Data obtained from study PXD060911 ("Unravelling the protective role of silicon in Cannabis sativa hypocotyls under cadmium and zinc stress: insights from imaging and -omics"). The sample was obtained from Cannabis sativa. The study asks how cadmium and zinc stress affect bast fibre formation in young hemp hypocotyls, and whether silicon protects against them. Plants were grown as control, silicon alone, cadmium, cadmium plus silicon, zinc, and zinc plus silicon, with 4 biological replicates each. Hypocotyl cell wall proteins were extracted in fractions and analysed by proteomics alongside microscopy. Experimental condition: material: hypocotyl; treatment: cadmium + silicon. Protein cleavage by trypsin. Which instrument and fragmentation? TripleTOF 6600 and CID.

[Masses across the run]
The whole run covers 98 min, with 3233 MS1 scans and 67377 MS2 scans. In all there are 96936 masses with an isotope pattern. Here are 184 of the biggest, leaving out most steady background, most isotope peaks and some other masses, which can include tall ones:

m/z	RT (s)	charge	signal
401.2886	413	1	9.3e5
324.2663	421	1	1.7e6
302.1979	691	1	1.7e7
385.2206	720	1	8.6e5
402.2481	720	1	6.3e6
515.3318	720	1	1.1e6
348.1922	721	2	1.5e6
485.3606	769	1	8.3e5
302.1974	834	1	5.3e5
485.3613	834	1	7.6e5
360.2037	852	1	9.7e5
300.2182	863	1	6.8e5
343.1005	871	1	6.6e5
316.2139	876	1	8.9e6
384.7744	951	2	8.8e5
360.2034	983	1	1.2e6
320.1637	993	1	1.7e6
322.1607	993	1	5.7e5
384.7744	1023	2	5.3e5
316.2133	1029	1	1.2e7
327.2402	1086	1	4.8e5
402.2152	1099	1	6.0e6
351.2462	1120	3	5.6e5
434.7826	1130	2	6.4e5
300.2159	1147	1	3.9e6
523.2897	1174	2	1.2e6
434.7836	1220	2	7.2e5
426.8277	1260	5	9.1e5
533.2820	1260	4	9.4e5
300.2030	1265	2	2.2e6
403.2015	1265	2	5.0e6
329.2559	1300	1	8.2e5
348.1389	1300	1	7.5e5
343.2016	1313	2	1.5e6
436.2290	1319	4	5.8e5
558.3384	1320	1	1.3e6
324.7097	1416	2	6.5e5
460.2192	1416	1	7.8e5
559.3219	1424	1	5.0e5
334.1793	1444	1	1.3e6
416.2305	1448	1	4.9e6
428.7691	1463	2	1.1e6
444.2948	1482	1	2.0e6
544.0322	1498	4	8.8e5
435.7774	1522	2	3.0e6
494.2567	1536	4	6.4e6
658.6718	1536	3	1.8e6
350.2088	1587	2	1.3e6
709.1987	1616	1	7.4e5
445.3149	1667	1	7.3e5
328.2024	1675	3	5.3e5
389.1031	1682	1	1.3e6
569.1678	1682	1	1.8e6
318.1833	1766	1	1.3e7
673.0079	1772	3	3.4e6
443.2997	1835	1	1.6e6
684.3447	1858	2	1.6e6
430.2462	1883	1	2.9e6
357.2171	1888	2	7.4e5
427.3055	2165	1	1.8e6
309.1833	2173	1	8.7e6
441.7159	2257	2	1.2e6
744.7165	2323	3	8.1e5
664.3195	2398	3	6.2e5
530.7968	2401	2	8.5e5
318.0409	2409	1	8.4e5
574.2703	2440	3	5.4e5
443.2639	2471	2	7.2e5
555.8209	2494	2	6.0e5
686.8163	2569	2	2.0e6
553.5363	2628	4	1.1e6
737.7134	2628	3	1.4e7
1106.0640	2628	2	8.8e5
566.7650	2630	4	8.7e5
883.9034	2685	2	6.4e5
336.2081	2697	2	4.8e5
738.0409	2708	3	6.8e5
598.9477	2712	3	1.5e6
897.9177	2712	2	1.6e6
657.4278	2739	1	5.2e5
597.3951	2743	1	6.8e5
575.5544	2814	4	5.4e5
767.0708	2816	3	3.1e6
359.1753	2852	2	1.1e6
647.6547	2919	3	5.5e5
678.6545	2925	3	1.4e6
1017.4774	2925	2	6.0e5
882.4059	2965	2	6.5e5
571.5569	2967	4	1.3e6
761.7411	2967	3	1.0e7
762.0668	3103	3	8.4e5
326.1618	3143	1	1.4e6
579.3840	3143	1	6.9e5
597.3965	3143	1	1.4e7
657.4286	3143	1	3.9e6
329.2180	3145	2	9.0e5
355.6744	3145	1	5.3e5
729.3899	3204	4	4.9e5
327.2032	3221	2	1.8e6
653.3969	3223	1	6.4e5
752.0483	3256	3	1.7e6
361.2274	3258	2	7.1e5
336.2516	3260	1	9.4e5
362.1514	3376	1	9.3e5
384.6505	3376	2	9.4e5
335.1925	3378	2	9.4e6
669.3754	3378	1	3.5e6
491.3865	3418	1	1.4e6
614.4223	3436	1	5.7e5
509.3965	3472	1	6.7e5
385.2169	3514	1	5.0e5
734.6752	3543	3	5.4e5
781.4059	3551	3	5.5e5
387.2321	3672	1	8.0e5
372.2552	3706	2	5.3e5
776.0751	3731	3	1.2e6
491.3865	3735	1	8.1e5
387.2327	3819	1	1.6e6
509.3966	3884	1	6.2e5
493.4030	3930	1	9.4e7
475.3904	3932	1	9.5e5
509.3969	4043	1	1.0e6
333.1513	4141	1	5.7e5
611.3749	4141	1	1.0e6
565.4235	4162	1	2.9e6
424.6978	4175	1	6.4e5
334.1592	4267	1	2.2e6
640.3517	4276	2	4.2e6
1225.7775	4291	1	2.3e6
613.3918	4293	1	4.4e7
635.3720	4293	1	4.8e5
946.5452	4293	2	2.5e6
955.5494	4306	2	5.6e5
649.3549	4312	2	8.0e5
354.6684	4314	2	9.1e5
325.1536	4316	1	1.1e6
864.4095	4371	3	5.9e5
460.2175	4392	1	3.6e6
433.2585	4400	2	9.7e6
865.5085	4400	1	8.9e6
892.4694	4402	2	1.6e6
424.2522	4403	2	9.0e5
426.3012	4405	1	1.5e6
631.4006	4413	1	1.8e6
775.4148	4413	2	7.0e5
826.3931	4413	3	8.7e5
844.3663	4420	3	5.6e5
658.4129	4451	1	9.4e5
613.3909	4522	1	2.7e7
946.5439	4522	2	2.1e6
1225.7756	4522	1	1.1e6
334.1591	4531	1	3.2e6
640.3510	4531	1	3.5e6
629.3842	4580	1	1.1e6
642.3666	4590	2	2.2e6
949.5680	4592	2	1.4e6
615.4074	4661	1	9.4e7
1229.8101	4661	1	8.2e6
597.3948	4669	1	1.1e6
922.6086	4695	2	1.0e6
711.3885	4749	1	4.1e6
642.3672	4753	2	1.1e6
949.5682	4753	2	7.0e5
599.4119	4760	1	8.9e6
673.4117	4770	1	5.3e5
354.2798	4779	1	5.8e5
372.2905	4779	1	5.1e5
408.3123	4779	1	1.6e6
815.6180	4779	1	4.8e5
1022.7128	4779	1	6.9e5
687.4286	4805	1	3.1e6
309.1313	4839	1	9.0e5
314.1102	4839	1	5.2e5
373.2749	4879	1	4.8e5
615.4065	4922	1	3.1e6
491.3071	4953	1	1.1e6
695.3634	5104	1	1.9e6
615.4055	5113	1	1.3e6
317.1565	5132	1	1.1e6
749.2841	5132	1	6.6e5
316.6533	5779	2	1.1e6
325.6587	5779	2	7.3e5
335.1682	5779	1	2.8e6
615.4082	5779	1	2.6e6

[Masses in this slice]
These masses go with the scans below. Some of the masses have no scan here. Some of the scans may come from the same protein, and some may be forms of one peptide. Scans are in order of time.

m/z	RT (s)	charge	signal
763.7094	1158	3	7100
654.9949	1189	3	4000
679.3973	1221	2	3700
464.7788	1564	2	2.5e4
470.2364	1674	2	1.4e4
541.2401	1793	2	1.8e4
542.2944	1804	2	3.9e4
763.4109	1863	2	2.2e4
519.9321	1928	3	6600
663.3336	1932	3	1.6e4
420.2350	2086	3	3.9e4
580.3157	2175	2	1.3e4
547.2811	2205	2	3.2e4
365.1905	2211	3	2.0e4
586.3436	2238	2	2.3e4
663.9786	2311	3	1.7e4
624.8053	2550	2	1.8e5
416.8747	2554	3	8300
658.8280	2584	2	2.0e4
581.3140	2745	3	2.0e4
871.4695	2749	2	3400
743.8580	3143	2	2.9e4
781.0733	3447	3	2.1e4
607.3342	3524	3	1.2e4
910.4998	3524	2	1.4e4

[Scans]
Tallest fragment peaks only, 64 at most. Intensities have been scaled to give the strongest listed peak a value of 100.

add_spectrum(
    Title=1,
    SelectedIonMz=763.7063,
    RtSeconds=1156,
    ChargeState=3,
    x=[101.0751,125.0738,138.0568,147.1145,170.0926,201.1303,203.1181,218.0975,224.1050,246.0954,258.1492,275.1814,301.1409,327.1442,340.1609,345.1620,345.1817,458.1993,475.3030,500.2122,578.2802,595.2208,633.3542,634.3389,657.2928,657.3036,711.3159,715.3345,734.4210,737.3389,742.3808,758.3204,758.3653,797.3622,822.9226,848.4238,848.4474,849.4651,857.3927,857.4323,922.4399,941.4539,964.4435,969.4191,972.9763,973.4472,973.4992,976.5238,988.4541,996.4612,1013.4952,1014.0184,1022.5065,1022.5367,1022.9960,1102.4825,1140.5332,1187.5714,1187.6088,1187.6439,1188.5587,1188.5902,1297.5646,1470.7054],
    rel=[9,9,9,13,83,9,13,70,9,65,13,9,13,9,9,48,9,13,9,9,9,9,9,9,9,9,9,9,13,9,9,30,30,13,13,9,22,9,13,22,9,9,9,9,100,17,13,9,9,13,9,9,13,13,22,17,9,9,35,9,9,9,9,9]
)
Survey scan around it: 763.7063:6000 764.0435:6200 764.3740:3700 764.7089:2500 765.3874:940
Explained peaks:
y1	147.1145
a2	218.0975
b2	246.0954
y2-17	258.1492
b3-18	327.1442
internal PNQ	340.1609
b3	345.1620
internal GRED	458.1993
b5-17	500.2122
y6	633.3542
b12^2+	657.3036
y7	734.4210
y8	848.4474
b16^2+	857.3927
y17^2+	922.4399
y18-17^2+	964.4435
y18^2+	972.9763
y9	976.5238
y19-18^2+	1013.4952
y19-17^2+	1014.0184
y19^2+	1022.5065
b10	1102.4825
y11	1187.6088
Putative peptide: NMVTAQGREDPNQNTGTSIQK
ID confidence: 0.90
Source protein: Pectinesterase (F8388_027176, A0A7J6FP55)

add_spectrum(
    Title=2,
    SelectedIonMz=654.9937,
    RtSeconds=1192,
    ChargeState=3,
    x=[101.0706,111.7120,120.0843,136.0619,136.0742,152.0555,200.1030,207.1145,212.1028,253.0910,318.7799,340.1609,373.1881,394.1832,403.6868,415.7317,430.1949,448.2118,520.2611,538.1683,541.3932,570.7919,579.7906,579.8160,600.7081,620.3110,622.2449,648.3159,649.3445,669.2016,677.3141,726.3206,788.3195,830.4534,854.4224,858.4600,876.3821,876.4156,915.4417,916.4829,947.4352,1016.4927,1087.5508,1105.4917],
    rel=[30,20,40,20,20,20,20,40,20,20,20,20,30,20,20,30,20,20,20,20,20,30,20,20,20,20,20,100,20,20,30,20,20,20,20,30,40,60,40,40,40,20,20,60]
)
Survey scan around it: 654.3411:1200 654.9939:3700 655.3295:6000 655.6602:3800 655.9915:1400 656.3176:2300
Explained peaks:
Q immonium	101.0706
F immonium	120.0843
internal AQ	200.1030
a2	207.1145
b6^2+	373.1881
y7-18^2+	394.1832
y4-18	430.1949
y4	448.2118
b4	520.2611
b11-18^2+	570.7919
b11^2+	579.7906
b5	648.3159
y6	677.3141
a7	830.4534
b7	858.4600
y8	876.4156
y9	947.4352
b10	1087.5508
y11	1105.4917
Putative peptide: FSERQPIGTAAQTQDEGK
ID confidence: 0.99
Source protein: Uncharacterized protein (F8388_016376, A0A7J6HML8)

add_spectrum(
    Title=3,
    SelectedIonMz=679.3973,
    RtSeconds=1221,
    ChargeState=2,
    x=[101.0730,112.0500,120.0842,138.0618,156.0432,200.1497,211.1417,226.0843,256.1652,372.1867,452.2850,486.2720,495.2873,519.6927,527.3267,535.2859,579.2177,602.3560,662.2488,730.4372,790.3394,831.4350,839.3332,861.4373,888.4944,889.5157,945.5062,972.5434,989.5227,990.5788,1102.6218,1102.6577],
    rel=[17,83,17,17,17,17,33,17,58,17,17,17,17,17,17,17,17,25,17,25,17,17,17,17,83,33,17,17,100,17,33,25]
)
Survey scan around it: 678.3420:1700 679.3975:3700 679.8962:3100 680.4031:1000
Explained peaks:
b3	256.1652
b5-18	452.2850
y9-18^2+	486.2720
b6	527.3267
y5	602.3560
y8	888.4944
y9	989.5227
y10	1102.6218
Putative peptide: VGVLTGTQGEIRK
ID confidence: 0.90
Source protein: Peroxidase (G4B88_002222, A0A7J6FYU9)

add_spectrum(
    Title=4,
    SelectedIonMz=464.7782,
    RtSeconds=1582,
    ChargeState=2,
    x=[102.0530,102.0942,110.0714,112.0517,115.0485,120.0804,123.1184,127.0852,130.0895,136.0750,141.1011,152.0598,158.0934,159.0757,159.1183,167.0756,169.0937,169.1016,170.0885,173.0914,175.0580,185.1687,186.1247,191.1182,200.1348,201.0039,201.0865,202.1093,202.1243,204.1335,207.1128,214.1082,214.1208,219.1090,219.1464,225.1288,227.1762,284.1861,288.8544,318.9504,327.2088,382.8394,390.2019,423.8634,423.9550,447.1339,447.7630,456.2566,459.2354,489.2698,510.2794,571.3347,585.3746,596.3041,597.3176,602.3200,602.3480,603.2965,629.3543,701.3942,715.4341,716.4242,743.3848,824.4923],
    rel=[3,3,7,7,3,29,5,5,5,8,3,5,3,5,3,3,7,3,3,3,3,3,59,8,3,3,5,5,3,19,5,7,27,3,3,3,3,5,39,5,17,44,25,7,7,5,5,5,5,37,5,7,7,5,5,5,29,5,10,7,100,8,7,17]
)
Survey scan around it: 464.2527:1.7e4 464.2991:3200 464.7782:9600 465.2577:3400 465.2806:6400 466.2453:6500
Explained peaks:
y1-17	130.0895
a2	186.1247
y2	204.1335
b2	214.1208
internal LL	227.1762
b3	327.2088
y4	390.2019
precursor-17^2+	456.2566
y5	489.2698
y6	602.3480
y7	715.4341
Putative peptide: NVLLVGEGK
ID confidence: 0.95
Source protein: Pectinesterase (G4B88_000155, A0A7J6GKM2)

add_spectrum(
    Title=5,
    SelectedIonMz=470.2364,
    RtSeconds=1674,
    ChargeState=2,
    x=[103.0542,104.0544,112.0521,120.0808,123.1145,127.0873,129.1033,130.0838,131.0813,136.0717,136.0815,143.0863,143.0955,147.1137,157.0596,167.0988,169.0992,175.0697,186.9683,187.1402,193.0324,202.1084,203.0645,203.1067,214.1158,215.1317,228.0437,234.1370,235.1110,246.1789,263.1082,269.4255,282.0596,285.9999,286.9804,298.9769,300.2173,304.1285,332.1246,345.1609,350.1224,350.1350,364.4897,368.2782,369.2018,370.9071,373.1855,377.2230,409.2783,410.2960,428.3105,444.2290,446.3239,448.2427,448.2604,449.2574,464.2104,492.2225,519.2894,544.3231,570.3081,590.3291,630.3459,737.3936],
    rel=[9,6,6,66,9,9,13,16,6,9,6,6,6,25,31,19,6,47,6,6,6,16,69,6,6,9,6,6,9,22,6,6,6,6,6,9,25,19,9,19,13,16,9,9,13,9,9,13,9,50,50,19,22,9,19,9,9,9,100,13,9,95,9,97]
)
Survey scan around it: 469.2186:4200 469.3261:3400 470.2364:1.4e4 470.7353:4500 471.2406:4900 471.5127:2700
Explained peaks:
M immonium	104.0544
F immonium	120.0808
y1-17	130.0838
y1	147.1137
a2	175.0697
b2	203.0645
internal AAA	214.1158
y2	246.1789
b3-18	332.1246
b3	350.1350
y7^2+	369.2018
internal AAMV	373.1855
y3	377.2230
y4	448.2604
y5	519.2894
y6	590.3291
y7	737.3936
Putative peptide: SDFAAAMVK
ID confidence: 0.99
Source protein: peroxidase (F8388_022066, A0A7J6GA57)

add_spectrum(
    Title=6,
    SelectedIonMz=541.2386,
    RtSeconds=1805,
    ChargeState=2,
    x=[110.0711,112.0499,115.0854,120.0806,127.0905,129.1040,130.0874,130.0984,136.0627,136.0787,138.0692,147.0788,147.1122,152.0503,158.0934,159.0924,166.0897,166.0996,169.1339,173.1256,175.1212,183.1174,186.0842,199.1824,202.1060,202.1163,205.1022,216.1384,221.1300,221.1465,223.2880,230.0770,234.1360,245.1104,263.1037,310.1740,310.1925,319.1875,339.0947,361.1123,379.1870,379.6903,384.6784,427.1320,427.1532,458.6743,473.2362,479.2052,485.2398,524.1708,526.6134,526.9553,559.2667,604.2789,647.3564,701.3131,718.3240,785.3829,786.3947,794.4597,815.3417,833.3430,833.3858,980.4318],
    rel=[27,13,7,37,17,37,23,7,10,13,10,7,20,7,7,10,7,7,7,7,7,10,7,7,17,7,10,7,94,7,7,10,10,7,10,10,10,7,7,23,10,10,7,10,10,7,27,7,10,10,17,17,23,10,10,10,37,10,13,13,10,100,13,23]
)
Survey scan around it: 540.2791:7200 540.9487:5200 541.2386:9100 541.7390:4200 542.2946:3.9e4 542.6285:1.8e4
Explained peaks:
F immonium	120.0806
y1-17	130.0874
y1	147.1122
a2	221.1300
internal DN	230.0770
internal FD	263.1037
y2	310.1740
y3	473.2362
y4	604.2789
y5	718.3240
y6-18	815.3417
y6	833.3430
y7	980.4318
Putative peptide: TFDNMYYK
ID confidence: 0.99
Source protein: Peroxidase (A0A803PEE8)

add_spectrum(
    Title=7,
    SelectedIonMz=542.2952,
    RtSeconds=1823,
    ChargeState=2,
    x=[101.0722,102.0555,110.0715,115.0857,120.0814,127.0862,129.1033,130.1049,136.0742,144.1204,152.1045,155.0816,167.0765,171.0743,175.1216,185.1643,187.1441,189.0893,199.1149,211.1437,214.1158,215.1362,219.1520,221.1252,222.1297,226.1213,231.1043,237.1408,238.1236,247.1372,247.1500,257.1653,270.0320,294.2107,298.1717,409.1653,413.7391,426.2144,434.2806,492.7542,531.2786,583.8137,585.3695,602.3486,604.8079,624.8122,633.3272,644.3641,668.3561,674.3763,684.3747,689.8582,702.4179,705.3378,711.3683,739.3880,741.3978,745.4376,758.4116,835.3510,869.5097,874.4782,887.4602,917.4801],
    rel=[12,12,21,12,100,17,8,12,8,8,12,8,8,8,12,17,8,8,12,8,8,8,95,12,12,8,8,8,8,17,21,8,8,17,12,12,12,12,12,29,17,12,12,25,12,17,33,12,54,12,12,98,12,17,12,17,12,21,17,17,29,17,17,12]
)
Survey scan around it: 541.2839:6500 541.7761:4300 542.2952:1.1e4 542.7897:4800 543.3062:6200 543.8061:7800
Explained peaks:
E immonium	102.0555
y1	175.1216
a3	298.1717
y9^2+	492.7542
y5	531.2786
y6	644.3641
y7-17	741.3978
y7	758.4116
y8	887.4602
Putative peptide: VPENIGDLAR
ID confidence: 0.90
Source protein: Leucine-rich repeat-containing N-terminal plant-type domain-containing protein (G4B88_026661, A0A7J6DNR7)

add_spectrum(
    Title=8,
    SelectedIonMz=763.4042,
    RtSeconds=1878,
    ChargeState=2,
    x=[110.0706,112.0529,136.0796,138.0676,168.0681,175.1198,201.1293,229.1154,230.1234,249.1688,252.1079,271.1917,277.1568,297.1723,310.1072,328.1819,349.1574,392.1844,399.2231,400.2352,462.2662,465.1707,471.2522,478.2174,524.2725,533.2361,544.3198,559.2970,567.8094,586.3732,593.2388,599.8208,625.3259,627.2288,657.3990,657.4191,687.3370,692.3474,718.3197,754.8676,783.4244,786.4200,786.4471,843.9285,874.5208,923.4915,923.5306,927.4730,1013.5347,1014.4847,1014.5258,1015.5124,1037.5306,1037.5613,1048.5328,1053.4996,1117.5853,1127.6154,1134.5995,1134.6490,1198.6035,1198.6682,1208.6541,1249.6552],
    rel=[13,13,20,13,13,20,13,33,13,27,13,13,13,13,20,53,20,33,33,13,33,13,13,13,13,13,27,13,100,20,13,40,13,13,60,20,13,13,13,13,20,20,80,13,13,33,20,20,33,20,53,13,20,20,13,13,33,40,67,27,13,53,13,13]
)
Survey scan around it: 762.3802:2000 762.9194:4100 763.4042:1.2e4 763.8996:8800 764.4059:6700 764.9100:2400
Explained peaks:
H immonium	110.0706
y1	175.1198
b2	277.1568
b3	392.1844
y8^2+	462.2662
y10-17^2+	559.2970
y10^2+	567.8094
y5	586.3732
y11^2+	625.3259
y6	657.3990
precursor-17^2+	754.8676
y7	786.4471
y8	923.4915
y9	1037.5613
b9	1053.4996
y10-17	1117.5853
y10	1134.5995
y11	1249.6552
Putative peptide: LYDPNHEALNALR
ID confidence: 0.99
Source protein: glucan endo-1,3-beta-D-glucosidase (LOC115723486, A0AB40EB13)

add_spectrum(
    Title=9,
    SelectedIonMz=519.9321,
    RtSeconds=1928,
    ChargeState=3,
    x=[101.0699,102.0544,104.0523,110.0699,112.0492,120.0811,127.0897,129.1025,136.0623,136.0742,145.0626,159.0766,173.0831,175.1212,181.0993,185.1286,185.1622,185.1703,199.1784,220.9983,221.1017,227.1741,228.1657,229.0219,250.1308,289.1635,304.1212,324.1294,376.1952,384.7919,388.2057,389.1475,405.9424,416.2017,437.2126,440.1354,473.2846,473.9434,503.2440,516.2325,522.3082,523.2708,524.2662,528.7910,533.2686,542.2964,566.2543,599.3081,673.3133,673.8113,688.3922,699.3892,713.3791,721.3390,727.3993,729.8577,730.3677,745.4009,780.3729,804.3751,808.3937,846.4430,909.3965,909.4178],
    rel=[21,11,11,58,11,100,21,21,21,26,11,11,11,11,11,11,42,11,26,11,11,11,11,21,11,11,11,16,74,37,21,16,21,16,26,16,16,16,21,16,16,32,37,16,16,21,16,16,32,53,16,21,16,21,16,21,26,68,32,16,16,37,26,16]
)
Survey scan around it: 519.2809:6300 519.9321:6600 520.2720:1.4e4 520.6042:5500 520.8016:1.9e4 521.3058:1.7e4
Explained peaks:
E immonium	102.0544
H immonium	110.0699
F immonium	120.0811
y1	175.1212
a2	185.1622
y3	289.1635
y4	376.1952
y9-17^2+	503.2440
y5	523.2708
y12^2+	673.3133
y13-17^2+	721.3390
y13^2+	729.8577
y7	780.3729
y8	909.3965
Putative peptide: VLDAHIEEQFSGGR
ID confidence: 0.99
Source protein: 40S ribosomal protein S8 (LOC115725370, A0AB40E9M1)

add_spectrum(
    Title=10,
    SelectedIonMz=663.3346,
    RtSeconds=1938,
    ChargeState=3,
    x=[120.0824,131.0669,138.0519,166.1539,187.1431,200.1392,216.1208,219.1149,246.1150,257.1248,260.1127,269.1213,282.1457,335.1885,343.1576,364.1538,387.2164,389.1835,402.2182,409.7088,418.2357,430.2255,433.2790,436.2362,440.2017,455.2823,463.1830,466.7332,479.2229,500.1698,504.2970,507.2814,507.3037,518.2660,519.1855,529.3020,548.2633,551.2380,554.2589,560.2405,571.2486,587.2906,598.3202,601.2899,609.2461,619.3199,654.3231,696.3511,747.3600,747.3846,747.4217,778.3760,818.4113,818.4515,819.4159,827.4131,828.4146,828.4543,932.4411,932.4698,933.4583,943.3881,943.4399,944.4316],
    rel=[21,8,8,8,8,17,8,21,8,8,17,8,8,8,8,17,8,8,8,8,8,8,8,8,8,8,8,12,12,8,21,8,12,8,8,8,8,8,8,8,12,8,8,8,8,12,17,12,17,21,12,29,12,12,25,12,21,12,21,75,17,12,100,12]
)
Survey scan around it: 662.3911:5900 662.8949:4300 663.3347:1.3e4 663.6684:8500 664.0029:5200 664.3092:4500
Explained peaks:
F immonium	120.0824
y3	335.1885
b7^2+	409.7088
y4-18	418.2357
y4	436.2362
b8^2+	466.7332
b4	504.2970
y5	507.2814
b6	747.3846
b7	818.4113
b15^2+	827.4131
y8	828.4146
b8	932.4698
y9	943.4399
Putative peptide: ARLYNEANIDSSFATSTK
ID confidence: 0.99
Source protein: peroxidase (F8388_022066, A0A7J6GA57)

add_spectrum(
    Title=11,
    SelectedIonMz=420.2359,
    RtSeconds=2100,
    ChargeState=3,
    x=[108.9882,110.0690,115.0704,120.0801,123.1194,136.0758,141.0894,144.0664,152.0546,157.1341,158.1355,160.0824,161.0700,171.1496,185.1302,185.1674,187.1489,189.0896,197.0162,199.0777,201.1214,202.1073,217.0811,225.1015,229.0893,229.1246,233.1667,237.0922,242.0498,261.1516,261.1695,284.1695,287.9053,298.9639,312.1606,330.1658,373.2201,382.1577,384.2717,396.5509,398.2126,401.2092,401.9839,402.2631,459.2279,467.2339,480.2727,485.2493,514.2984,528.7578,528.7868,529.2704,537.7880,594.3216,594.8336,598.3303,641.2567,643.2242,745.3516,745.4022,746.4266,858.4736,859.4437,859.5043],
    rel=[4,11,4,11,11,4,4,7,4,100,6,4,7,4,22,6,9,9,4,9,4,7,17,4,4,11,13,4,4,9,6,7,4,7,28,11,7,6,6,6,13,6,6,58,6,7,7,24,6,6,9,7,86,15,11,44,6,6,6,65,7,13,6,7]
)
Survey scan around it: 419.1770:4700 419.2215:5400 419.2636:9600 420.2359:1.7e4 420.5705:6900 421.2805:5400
Explained peaks:
H immonium	110.0690
F immonium	120.0801
a2	157.1341
a2 isotope	158.1355
b2	185.1302
internal DT-28	189.0896
internal DT	217.0811
internal SH	225.1015
y2	261.1516
internal LDT	330.1658
y10^3+	396.5509
y3	398.2126
b4	401.2092
y4-18	467.2339
y8^2+	480.2727
y4	485.2493
y9-18^2+	528.7868
y9-17^2+	529.2704
y9^2+	537.7880
y10^2+	594.3216
y5	598.3303
y6	745.4022
y7	858.4736
Putative peptide: ALDTLFLSHNK
ID confidence: 0.99
Source protein: Leucine-rich repeat-containing N-terminal plant-type domain-containing protein (G4B88_026661, A0A7J6DNR7)

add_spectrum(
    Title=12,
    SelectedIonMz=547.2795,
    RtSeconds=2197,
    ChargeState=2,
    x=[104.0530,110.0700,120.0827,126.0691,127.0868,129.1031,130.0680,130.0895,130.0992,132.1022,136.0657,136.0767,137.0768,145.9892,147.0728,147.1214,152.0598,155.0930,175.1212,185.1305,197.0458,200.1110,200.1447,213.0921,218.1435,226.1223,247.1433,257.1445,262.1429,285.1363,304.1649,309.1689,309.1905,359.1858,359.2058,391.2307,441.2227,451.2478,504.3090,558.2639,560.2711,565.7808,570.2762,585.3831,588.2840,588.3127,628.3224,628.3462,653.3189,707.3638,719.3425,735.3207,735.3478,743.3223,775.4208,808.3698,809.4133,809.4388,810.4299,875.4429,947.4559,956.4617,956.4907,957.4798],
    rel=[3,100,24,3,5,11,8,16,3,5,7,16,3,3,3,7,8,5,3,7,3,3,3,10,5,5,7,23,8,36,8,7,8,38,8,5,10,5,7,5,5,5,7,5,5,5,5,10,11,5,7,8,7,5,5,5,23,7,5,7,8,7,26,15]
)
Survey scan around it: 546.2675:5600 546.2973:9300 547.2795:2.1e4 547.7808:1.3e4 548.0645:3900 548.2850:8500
Explained peaks:
H immonium	110.0700
F immonium	120.0827
y1-18	129.1031
internal VF	247.1433
a2	257.1445
y2	262.1429
b2	285.1363
internal FGV	304.1649
y3	359.1858
b4	441.2227
b5-18	570.2762
b5	588.2840
y5	653.3189
a6	707.3638
b6	735.3478
y7	809.4133
b8	947.4559
y8	956.4907
Putative peptide: HFGVFFPDK
ID confidence: 0.99
Source protein: glucan endo-1,3-beta-D-glucosidase (LOC115723486, A0AB40EB13)

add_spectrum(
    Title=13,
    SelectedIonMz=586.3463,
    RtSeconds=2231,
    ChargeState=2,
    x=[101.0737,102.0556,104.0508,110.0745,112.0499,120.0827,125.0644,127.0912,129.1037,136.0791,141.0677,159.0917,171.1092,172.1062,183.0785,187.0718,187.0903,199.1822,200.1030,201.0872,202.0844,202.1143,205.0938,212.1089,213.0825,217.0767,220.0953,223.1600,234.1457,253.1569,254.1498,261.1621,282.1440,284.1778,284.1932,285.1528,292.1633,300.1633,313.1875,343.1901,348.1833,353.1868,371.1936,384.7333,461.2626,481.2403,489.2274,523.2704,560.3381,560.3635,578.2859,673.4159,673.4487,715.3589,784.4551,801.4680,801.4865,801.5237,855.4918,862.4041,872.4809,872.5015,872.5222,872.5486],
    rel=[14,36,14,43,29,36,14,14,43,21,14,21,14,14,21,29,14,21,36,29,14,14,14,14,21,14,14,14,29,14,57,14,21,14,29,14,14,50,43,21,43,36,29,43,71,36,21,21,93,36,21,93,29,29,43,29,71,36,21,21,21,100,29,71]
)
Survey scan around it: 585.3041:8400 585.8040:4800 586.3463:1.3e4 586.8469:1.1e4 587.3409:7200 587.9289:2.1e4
Explained peaks:
a1	102.0556
y1-18	129.1037
b2	187.0718
y2	234.1457
b3-18	282.1440
internal IAQ	313.1875
y3	348.1833
b4-18	353.1868
b4	371.1936
b5-18	481.2403
y5	560.3381
y6	673.4159
y7-17	784.4551
y7	801.4865
y8-17	855.4918
y8	872.5222
Putative peptide: EGIAQIVINSK
ID confidence: 0.99
Source protein: Ribosomal protein (G4B88_008284, A0A7J6FP05)

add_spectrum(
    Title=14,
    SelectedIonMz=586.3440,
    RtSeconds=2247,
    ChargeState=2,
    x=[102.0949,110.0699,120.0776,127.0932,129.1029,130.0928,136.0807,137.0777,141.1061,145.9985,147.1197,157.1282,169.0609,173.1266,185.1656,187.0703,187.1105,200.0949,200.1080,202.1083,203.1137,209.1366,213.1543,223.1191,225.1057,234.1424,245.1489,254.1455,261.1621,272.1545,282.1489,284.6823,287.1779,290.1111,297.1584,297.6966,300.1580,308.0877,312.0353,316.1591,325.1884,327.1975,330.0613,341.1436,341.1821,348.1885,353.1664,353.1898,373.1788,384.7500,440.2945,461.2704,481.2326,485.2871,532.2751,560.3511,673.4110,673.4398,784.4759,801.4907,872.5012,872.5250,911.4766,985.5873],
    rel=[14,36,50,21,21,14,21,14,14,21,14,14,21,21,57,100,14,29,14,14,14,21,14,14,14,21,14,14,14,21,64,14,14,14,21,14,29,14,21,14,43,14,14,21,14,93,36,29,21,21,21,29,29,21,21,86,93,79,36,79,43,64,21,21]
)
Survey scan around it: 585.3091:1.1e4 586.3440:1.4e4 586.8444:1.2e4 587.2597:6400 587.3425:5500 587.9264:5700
Same precursor as scan 13 and at about the same time. Recurring here: that scan's b2, y2, y3, y5, y6, y7 and y8.
Explained peaks:
y1-18	129.1029
b2-18	169.0609
b2	187.0703
y2	234.1424
b3-18	282.1489
b3	300.1580
y3	348.1885
y4	461.2704
b5-18	481.2326
y5	560.3511
y6	673.4110
y7	801.4907
y8	872.5250
y9	985.5873
Putative peptide: EGIAQIVINSK
ID confidence: 0.99
Source protein: Ribosomal protein (G4B88_008284, A0A7J6FP05)

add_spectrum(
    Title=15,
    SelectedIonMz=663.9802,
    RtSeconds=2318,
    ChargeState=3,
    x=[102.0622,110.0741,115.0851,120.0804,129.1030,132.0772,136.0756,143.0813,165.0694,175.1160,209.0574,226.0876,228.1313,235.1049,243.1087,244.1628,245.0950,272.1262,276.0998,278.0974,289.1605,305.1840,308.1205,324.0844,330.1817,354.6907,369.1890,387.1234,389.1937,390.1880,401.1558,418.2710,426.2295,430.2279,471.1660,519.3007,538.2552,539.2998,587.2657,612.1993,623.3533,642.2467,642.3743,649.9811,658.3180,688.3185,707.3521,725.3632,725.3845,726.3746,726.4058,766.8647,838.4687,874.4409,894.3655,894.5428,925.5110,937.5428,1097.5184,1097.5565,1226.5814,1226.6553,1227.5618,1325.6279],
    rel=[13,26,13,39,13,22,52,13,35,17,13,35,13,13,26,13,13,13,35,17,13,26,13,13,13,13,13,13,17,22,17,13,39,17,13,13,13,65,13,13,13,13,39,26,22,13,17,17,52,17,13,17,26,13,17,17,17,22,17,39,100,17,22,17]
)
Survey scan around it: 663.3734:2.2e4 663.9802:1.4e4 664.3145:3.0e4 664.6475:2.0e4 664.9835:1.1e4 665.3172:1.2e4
Explained peaks:
H immonium	110.0741
Y immonium	136.0756
y1	175.1160
b2	243.1087
y2	289.1605
y4	539.2998
y5	725.3845
y6	838.4687
y7	925.5110
y9	1097.5565
y10	1226.5814
Putative peptide: NQDGYSVEGDSLWLHNR
ID confidence: 0.99
Source protein: Purple acid phosphatase (G4B88_029128, A0A7J6F0B8)

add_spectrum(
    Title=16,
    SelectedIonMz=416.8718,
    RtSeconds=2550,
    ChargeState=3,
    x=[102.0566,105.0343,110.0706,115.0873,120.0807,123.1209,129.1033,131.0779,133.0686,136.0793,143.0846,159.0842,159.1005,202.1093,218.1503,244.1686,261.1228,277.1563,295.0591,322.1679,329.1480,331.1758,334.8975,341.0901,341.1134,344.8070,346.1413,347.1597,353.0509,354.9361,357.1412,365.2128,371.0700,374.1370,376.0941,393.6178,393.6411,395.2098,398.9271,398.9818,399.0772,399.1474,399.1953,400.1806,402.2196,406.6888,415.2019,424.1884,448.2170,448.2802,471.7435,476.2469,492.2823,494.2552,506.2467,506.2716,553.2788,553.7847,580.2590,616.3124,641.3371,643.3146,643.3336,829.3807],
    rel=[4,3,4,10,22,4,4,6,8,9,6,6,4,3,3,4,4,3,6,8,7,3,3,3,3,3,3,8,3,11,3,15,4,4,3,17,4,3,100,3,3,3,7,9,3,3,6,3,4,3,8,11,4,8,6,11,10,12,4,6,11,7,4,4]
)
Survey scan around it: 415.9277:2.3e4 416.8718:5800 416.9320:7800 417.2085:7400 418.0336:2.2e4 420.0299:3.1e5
Explained peaks:
E immonium	102.0566
F immonium	120.0807
y1-18	129.1033
y2	218.1503
b4-18	329.1480
b4	347.1597
y3	365.2128
y4-18	476.2469
y4	494.2552
y5	641.3371
Putative peptide: SATSFNFEFAK
ID confidence: 0.95
Source protein: Peroxidase (G4B88_002222, A0A7J6FYU9)

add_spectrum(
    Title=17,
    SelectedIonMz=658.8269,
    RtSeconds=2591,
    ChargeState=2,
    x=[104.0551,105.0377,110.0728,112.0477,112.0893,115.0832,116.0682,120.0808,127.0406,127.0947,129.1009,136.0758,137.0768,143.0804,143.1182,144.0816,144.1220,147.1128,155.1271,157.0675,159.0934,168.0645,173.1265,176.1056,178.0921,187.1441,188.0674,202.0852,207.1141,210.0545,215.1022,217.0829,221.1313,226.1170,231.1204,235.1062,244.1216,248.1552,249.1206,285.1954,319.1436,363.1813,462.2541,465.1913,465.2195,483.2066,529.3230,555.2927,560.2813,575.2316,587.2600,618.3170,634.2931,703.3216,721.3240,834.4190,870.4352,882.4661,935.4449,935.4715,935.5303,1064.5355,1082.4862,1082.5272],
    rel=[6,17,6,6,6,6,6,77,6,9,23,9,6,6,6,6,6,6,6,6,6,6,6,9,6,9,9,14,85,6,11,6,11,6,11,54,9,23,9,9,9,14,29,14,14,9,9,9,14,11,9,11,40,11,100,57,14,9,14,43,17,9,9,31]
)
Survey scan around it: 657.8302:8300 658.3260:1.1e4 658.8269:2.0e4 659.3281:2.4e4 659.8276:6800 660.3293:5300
Explained peaks:
F immonium	120.0808
y1-18	129.1009
y1	147.1128
a2	207.1141
internal DV	215.1022
b2	235.1062
y2	248.1552
internal FT	249.1206
y3	363.1813
y4	462.2541
b4-18	465.2195
y6	634.2931
y7-18	703.3216
y7	721.3240
y8	834.4190
y9	935.4715
y10-18	1064.5355
y10	1082.5272
Putative peptide: SFFTISGDVDTK
ID confidence: 0.99
Source protein: Auxin efflux carrier component (G4B88_015608, A0A7J6H805)

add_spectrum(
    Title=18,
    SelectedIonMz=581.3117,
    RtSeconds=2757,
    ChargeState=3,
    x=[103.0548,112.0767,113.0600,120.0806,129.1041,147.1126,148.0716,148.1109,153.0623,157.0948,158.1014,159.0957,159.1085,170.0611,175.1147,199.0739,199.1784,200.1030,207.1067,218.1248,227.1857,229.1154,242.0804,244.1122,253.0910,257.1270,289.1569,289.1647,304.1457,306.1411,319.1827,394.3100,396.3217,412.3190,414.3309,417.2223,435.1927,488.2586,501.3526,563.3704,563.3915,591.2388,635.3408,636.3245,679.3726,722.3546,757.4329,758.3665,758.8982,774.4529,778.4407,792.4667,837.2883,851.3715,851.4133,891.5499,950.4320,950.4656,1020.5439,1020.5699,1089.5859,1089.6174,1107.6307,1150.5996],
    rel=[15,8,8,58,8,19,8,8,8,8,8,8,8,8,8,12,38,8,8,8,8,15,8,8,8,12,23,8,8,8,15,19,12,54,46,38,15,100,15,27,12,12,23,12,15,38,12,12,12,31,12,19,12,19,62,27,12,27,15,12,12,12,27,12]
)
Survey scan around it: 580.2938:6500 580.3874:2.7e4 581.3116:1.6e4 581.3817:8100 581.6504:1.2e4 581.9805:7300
Explained peaks:
F immonium	120.0806
a2	199.1784
internal AQ	200.1030
internal AQG	257.1270
y3	289.1647
y4	417.2223
y5	488.2586
b6	679.3726
y7	722.3546
y14^2+	758.3665
b7-18	774.4529
b7	792.4667
y8	851.4133
y9	950.4656
b9	1020.5699
b10-18	1089.5859
y11	1150.5996
Putative peptide: ILIDHSIVESFAQGGR
ID confidence: 0.99
Source protein: beta-fructofuranosidase (LOC115716254, A0A803PM54)

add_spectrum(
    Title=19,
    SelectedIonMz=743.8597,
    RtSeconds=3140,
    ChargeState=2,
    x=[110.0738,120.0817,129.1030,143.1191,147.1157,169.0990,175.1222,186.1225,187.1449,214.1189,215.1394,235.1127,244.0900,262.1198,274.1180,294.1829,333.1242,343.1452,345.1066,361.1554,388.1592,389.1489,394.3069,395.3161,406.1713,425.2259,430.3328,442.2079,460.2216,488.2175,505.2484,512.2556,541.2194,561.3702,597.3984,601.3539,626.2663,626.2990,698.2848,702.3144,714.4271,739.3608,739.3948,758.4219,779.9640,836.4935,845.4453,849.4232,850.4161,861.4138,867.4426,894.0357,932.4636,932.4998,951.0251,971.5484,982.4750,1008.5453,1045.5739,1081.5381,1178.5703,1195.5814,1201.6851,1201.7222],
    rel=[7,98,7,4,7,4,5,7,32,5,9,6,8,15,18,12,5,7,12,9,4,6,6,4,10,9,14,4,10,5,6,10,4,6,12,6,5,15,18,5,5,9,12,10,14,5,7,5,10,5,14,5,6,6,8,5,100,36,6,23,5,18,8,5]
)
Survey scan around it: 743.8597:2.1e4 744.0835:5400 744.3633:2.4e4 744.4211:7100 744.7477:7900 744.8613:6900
Explained peaks:
F immonium	120.0817
y1-18	129.1030
y1	147.1157
internal NV-28	186.1225
internal NV	214.1189
internal FN	262.1198
b3-18	274.1180
y2	294.1829
internal NSM	333.1242
b4-18	388.1592
b4-17	389.1489
b4	406.1713
y3	425.2259
b5-17	488.2175
y4	512.2556
y5	626.2990
y7-17	850.4161
b8	861.4138
y7	867.4426
y8	982.4750
y9	1081.5381
y10	1195.5814
Putative peptide: GSFNVDQLNSMFK
ID confidence: 0.99
Source protein: Peroxidase (A0A803PEE8)

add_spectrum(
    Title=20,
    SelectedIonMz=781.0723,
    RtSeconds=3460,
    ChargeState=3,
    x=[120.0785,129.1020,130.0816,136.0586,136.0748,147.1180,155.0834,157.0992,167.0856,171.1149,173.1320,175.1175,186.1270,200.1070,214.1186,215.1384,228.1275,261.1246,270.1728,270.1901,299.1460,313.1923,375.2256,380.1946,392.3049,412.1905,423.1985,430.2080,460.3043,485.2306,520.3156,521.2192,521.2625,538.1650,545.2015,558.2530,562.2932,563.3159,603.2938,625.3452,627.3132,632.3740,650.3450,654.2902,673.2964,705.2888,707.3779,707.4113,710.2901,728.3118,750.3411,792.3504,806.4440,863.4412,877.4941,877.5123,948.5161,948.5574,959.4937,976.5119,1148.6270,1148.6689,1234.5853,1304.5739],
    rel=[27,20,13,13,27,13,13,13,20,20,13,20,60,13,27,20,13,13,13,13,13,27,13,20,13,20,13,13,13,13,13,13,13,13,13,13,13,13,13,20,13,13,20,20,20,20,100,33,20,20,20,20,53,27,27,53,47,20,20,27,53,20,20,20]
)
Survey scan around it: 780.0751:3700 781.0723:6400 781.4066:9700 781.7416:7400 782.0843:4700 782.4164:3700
Explained peaks:
F immonium	120.0785
y1	175.1175
b2	214.1186
b5	485.2306
y5	563.3159
y7	707.3779
y8	806.4440
y9	877.4941
y10	948.5161
y12	1148.6270
Putative peptide: NVVDGSTTFNSATVAAVGSGFLAR
ID confidence: 0.90
Source protein: a variant or close relative of Pectinesterase (F8388_027176, A0A7J6FP55)

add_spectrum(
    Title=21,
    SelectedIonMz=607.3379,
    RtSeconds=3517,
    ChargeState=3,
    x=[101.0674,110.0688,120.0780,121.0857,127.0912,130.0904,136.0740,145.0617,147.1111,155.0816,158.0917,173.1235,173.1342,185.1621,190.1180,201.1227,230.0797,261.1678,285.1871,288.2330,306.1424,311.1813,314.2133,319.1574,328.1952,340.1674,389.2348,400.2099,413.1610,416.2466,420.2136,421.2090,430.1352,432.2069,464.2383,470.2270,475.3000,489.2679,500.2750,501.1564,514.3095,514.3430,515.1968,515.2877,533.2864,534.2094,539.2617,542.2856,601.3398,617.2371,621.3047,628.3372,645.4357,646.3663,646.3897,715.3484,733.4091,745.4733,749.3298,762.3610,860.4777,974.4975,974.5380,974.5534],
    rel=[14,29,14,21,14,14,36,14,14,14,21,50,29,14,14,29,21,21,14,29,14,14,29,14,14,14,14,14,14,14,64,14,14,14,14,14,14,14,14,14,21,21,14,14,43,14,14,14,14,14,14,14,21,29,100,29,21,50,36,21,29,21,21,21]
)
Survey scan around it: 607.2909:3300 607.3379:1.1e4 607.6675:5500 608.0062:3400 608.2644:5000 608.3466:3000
Explained peaks:
F immonium	120.0780
y1	147.1111
a2	173.1235
b2	201.1227
internal FGT	306.1424
b3	314.2133
y3	319.1574
y4	420.2136
b5-18	500.2750
y5-18	515.2877
y5	533.2864
precursor-18^3+	601.3398
y6	646.3663
y8	860.4777
y9	974.4975
Putative peptide: SLIFGTNLNDVIITGDK
ID confidence: 0.99
Source protein: Polygalacturonase (F8388_023521, A0A7J6GNZ2)

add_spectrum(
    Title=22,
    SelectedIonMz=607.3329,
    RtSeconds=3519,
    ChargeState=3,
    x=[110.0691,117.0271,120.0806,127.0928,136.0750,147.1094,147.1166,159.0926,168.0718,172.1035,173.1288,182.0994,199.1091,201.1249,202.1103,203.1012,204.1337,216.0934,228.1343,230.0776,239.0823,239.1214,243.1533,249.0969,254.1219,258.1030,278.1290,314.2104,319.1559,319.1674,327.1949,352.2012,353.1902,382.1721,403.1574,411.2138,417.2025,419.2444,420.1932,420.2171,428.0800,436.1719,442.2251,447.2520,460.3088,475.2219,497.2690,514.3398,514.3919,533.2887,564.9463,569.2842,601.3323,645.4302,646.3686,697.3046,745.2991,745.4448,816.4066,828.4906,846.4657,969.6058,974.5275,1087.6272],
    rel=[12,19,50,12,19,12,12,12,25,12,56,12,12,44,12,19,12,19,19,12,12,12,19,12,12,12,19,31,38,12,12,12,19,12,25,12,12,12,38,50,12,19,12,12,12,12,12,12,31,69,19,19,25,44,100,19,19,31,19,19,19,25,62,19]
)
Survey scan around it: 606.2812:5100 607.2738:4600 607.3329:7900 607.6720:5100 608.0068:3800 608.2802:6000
The same precursor as scan 21 and at about the same time. Shared peaks include scan 21's b2, b3, y3, y4, y5 and y6.
Explained peaks:
F immonium	120.0806
a2	173.1288
b2	201.1249
internal NL	228.1343
internal ND	230.0776
b3	314.2104
y3	319.1559
y4	420.2171
y5	533.2887
y11^2+	601.3323
y6	646.3686
y7	745.4448
b8	846.4657
y9	974.5275
Putative peptide: SLIFGTNLNDVIITGDK
ID confidence: 0.99
Source protein: Polygalacturonase (F8388_023521, A0A7J6GNZ2)

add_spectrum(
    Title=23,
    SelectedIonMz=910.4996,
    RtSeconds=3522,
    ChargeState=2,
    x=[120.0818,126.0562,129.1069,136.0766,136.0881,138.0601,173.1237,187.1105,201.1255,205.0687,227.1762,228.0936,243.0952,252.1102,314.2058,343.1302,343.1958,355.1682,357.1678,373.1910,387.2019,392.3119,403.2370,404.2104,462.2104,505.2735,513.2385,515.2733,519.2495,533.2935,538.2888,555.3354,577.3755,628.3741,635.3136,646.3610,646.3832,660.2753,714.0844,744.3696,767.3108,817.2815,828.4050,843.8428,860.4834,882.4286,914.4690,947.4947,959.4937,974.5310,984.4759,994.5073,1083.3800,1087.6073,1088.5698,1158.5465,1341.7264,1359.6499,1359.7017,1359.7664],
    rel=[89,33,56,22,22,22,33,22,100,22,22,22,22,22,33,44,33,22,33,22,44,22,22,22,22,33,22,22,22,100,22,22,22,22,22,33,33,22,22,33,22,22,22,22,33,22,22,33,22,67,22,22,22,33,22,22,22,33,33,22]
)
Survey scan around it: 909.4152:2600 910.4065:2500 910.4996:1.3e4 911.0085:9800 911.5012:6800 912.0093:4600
Same neutral mass as scan 21, in a different charge state and at about the same time. Recurring here: that scan's b2, b3, y5 and y8.
Explained peaks:
F immonium	120.0818
b2	201.1255
b3	314.2058
y5-18	515.2733
y5	533.2935
y6-18	628.3741
y6	646.3832
y8	860.4834
y9	974.5310
y10	1087.6073
y13-18	1341.7264
y13	1359.7017
Putative peptide: SLIFGTNLNDVIITGDK
ID confidence: 0.99
Source protein: Polygalacturonase (F8388_023521, A0A7J6GNZ2)

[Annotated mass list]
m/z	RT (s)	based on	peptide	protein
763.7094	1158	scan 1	NMVTAQGREDPNQNTGTSIQK	Pectinesterase (A0A7J6FP55)
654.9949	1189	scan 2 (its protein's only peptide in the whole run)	FSERQPIGTAAQTQDEGK	Uncharacterized protein (A0A7J6HML8) (rests on one peptide)
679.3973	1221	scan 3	VGVLTGTQGEIRK	Peroxidase (A0A7J6FYU9)
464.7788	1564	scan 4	NVLLVGEGK	Pectinesterase (A0A7J6GKM2)
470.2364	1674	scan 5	SDFAAAMVK	peroxidase (A0A7J6GA57)
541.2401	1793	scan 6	TFDNMYYK	Peroxidase (A0A803PEE8)
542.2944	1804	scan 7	VPENIGDLAR	Leucine-rich repeat-containing N-terminal plant-type domain-containing protein (A0A7J6DNR7)
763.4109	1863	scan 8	LYDPNHEALNALR	glucan endo-1,3-beta-D-glucosidase (A0AB40EB13)
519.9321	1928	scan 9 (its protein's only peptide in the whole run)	VLDAHIEEQFSGGR	40S ribosomal protein S8 (A0AB40E9M1) (rests on one peptide)
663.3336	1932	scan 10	ARLYNEANIDSSFATSTK	peroxidase (A0A7J6GA57)
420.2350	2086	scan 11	ALDTLFLSHNK	Leucine-rich repeat-containing N-terminal plant-type domain-containing protein (A0A7J6DNR7)
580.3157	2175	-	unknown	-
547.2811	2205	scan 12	HFGVFFPDK	glucan endo-1,3-beta-D-glucosidase (A0AB40EB13)
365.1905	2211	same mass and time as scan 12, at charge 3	HFGVFFPDK	glucan endo-1,3-beta-D-glucosidase (A0AB40EB13)
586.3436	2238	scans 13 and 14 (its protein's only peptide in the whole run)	EGIAQIVINSK	Ribosomal protein (A0A7J6FP05) (rests on one peptide)
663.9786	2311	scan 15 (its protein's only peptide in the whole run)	NQDGYSVEGDSLWLHNR	Purple acid phosphatase (A0A7J6F0B8) (rests on one peptide)
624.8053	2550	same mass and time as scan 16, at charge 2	SATSFNFEFAK	Peroxidase (A0A7J6FYU9)
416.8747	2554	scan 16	SATSFNFEFAK	Peroxidase (A0A7J6FYU9)
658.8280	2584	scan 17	SFFTISGDVDTK	Auxin efflux carrier component (A0A7J6H805)
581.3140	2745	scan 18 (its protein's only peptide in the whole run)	ILIDHSIVESFAQGGR	beta-fructofuranosidase (A0A803PM54) (rests on one peptide)
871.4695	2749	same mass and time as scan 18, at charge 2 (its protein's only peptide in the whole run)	ILIDHSIVESFAQGGR	beta-fructofuranosidase (A0A803PM54) (rests on one peptide)
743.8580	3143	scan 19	GSFNVDQLNSMFK	Peroxidase (A0A803PEE8)
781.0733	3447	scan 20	NVVDGSTTFNSATVAAVGSGFLAR	a variant or close relative of Pectinesterase (A0A7J6FP55)
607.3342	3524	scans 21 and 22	SLIFGTNLNDVIITGDK	Polygalacturonase (A0A7J6GNZ2)
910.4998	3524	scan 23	SLIFGTNLNDVIITGDK	Polygalacturonase (A0A7J6GNZ2)

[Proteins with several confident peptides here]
- Scans 1 and 20: 2 peptides of Pectinesterase (F8388_027176, A0A7J6FP55) or of its close relatives.
- Scans 3 and 16: 2 peptides of Peroxidase (G4B88_002222, A0A7J6FYU9). These scans cover residues 287-297 and 305-317 of its 323 residues.
- Scans 5 and 10: 2 peptides of peroxidase (F8388_022066, A0A7J6GA57). These scans cover residues 87-104 and 170-178 of its 200 residues.
- Scans 6 and 19: 2 peptides of Peroxidase (A0A803PEE8). These scans cover residues 220-232 and 302-309 of its 376 residues.
- Scans 7 and 11: 2 peptides of Leucine-rich repeat-containing N-terminal plant-type domain-containing protein (G4B88_026661, A0A7J6DNR7). These scans cover residues 1846-1855 and 1976-1986 of its 2181 residues.
- Scans 8 and 12: 2 peptides of glucan endo-1,3-beta-D-glucosidase (LOC115723486, A0AB40EB13). These scans cover residues 57-69 and 323-331 of its 361 residues.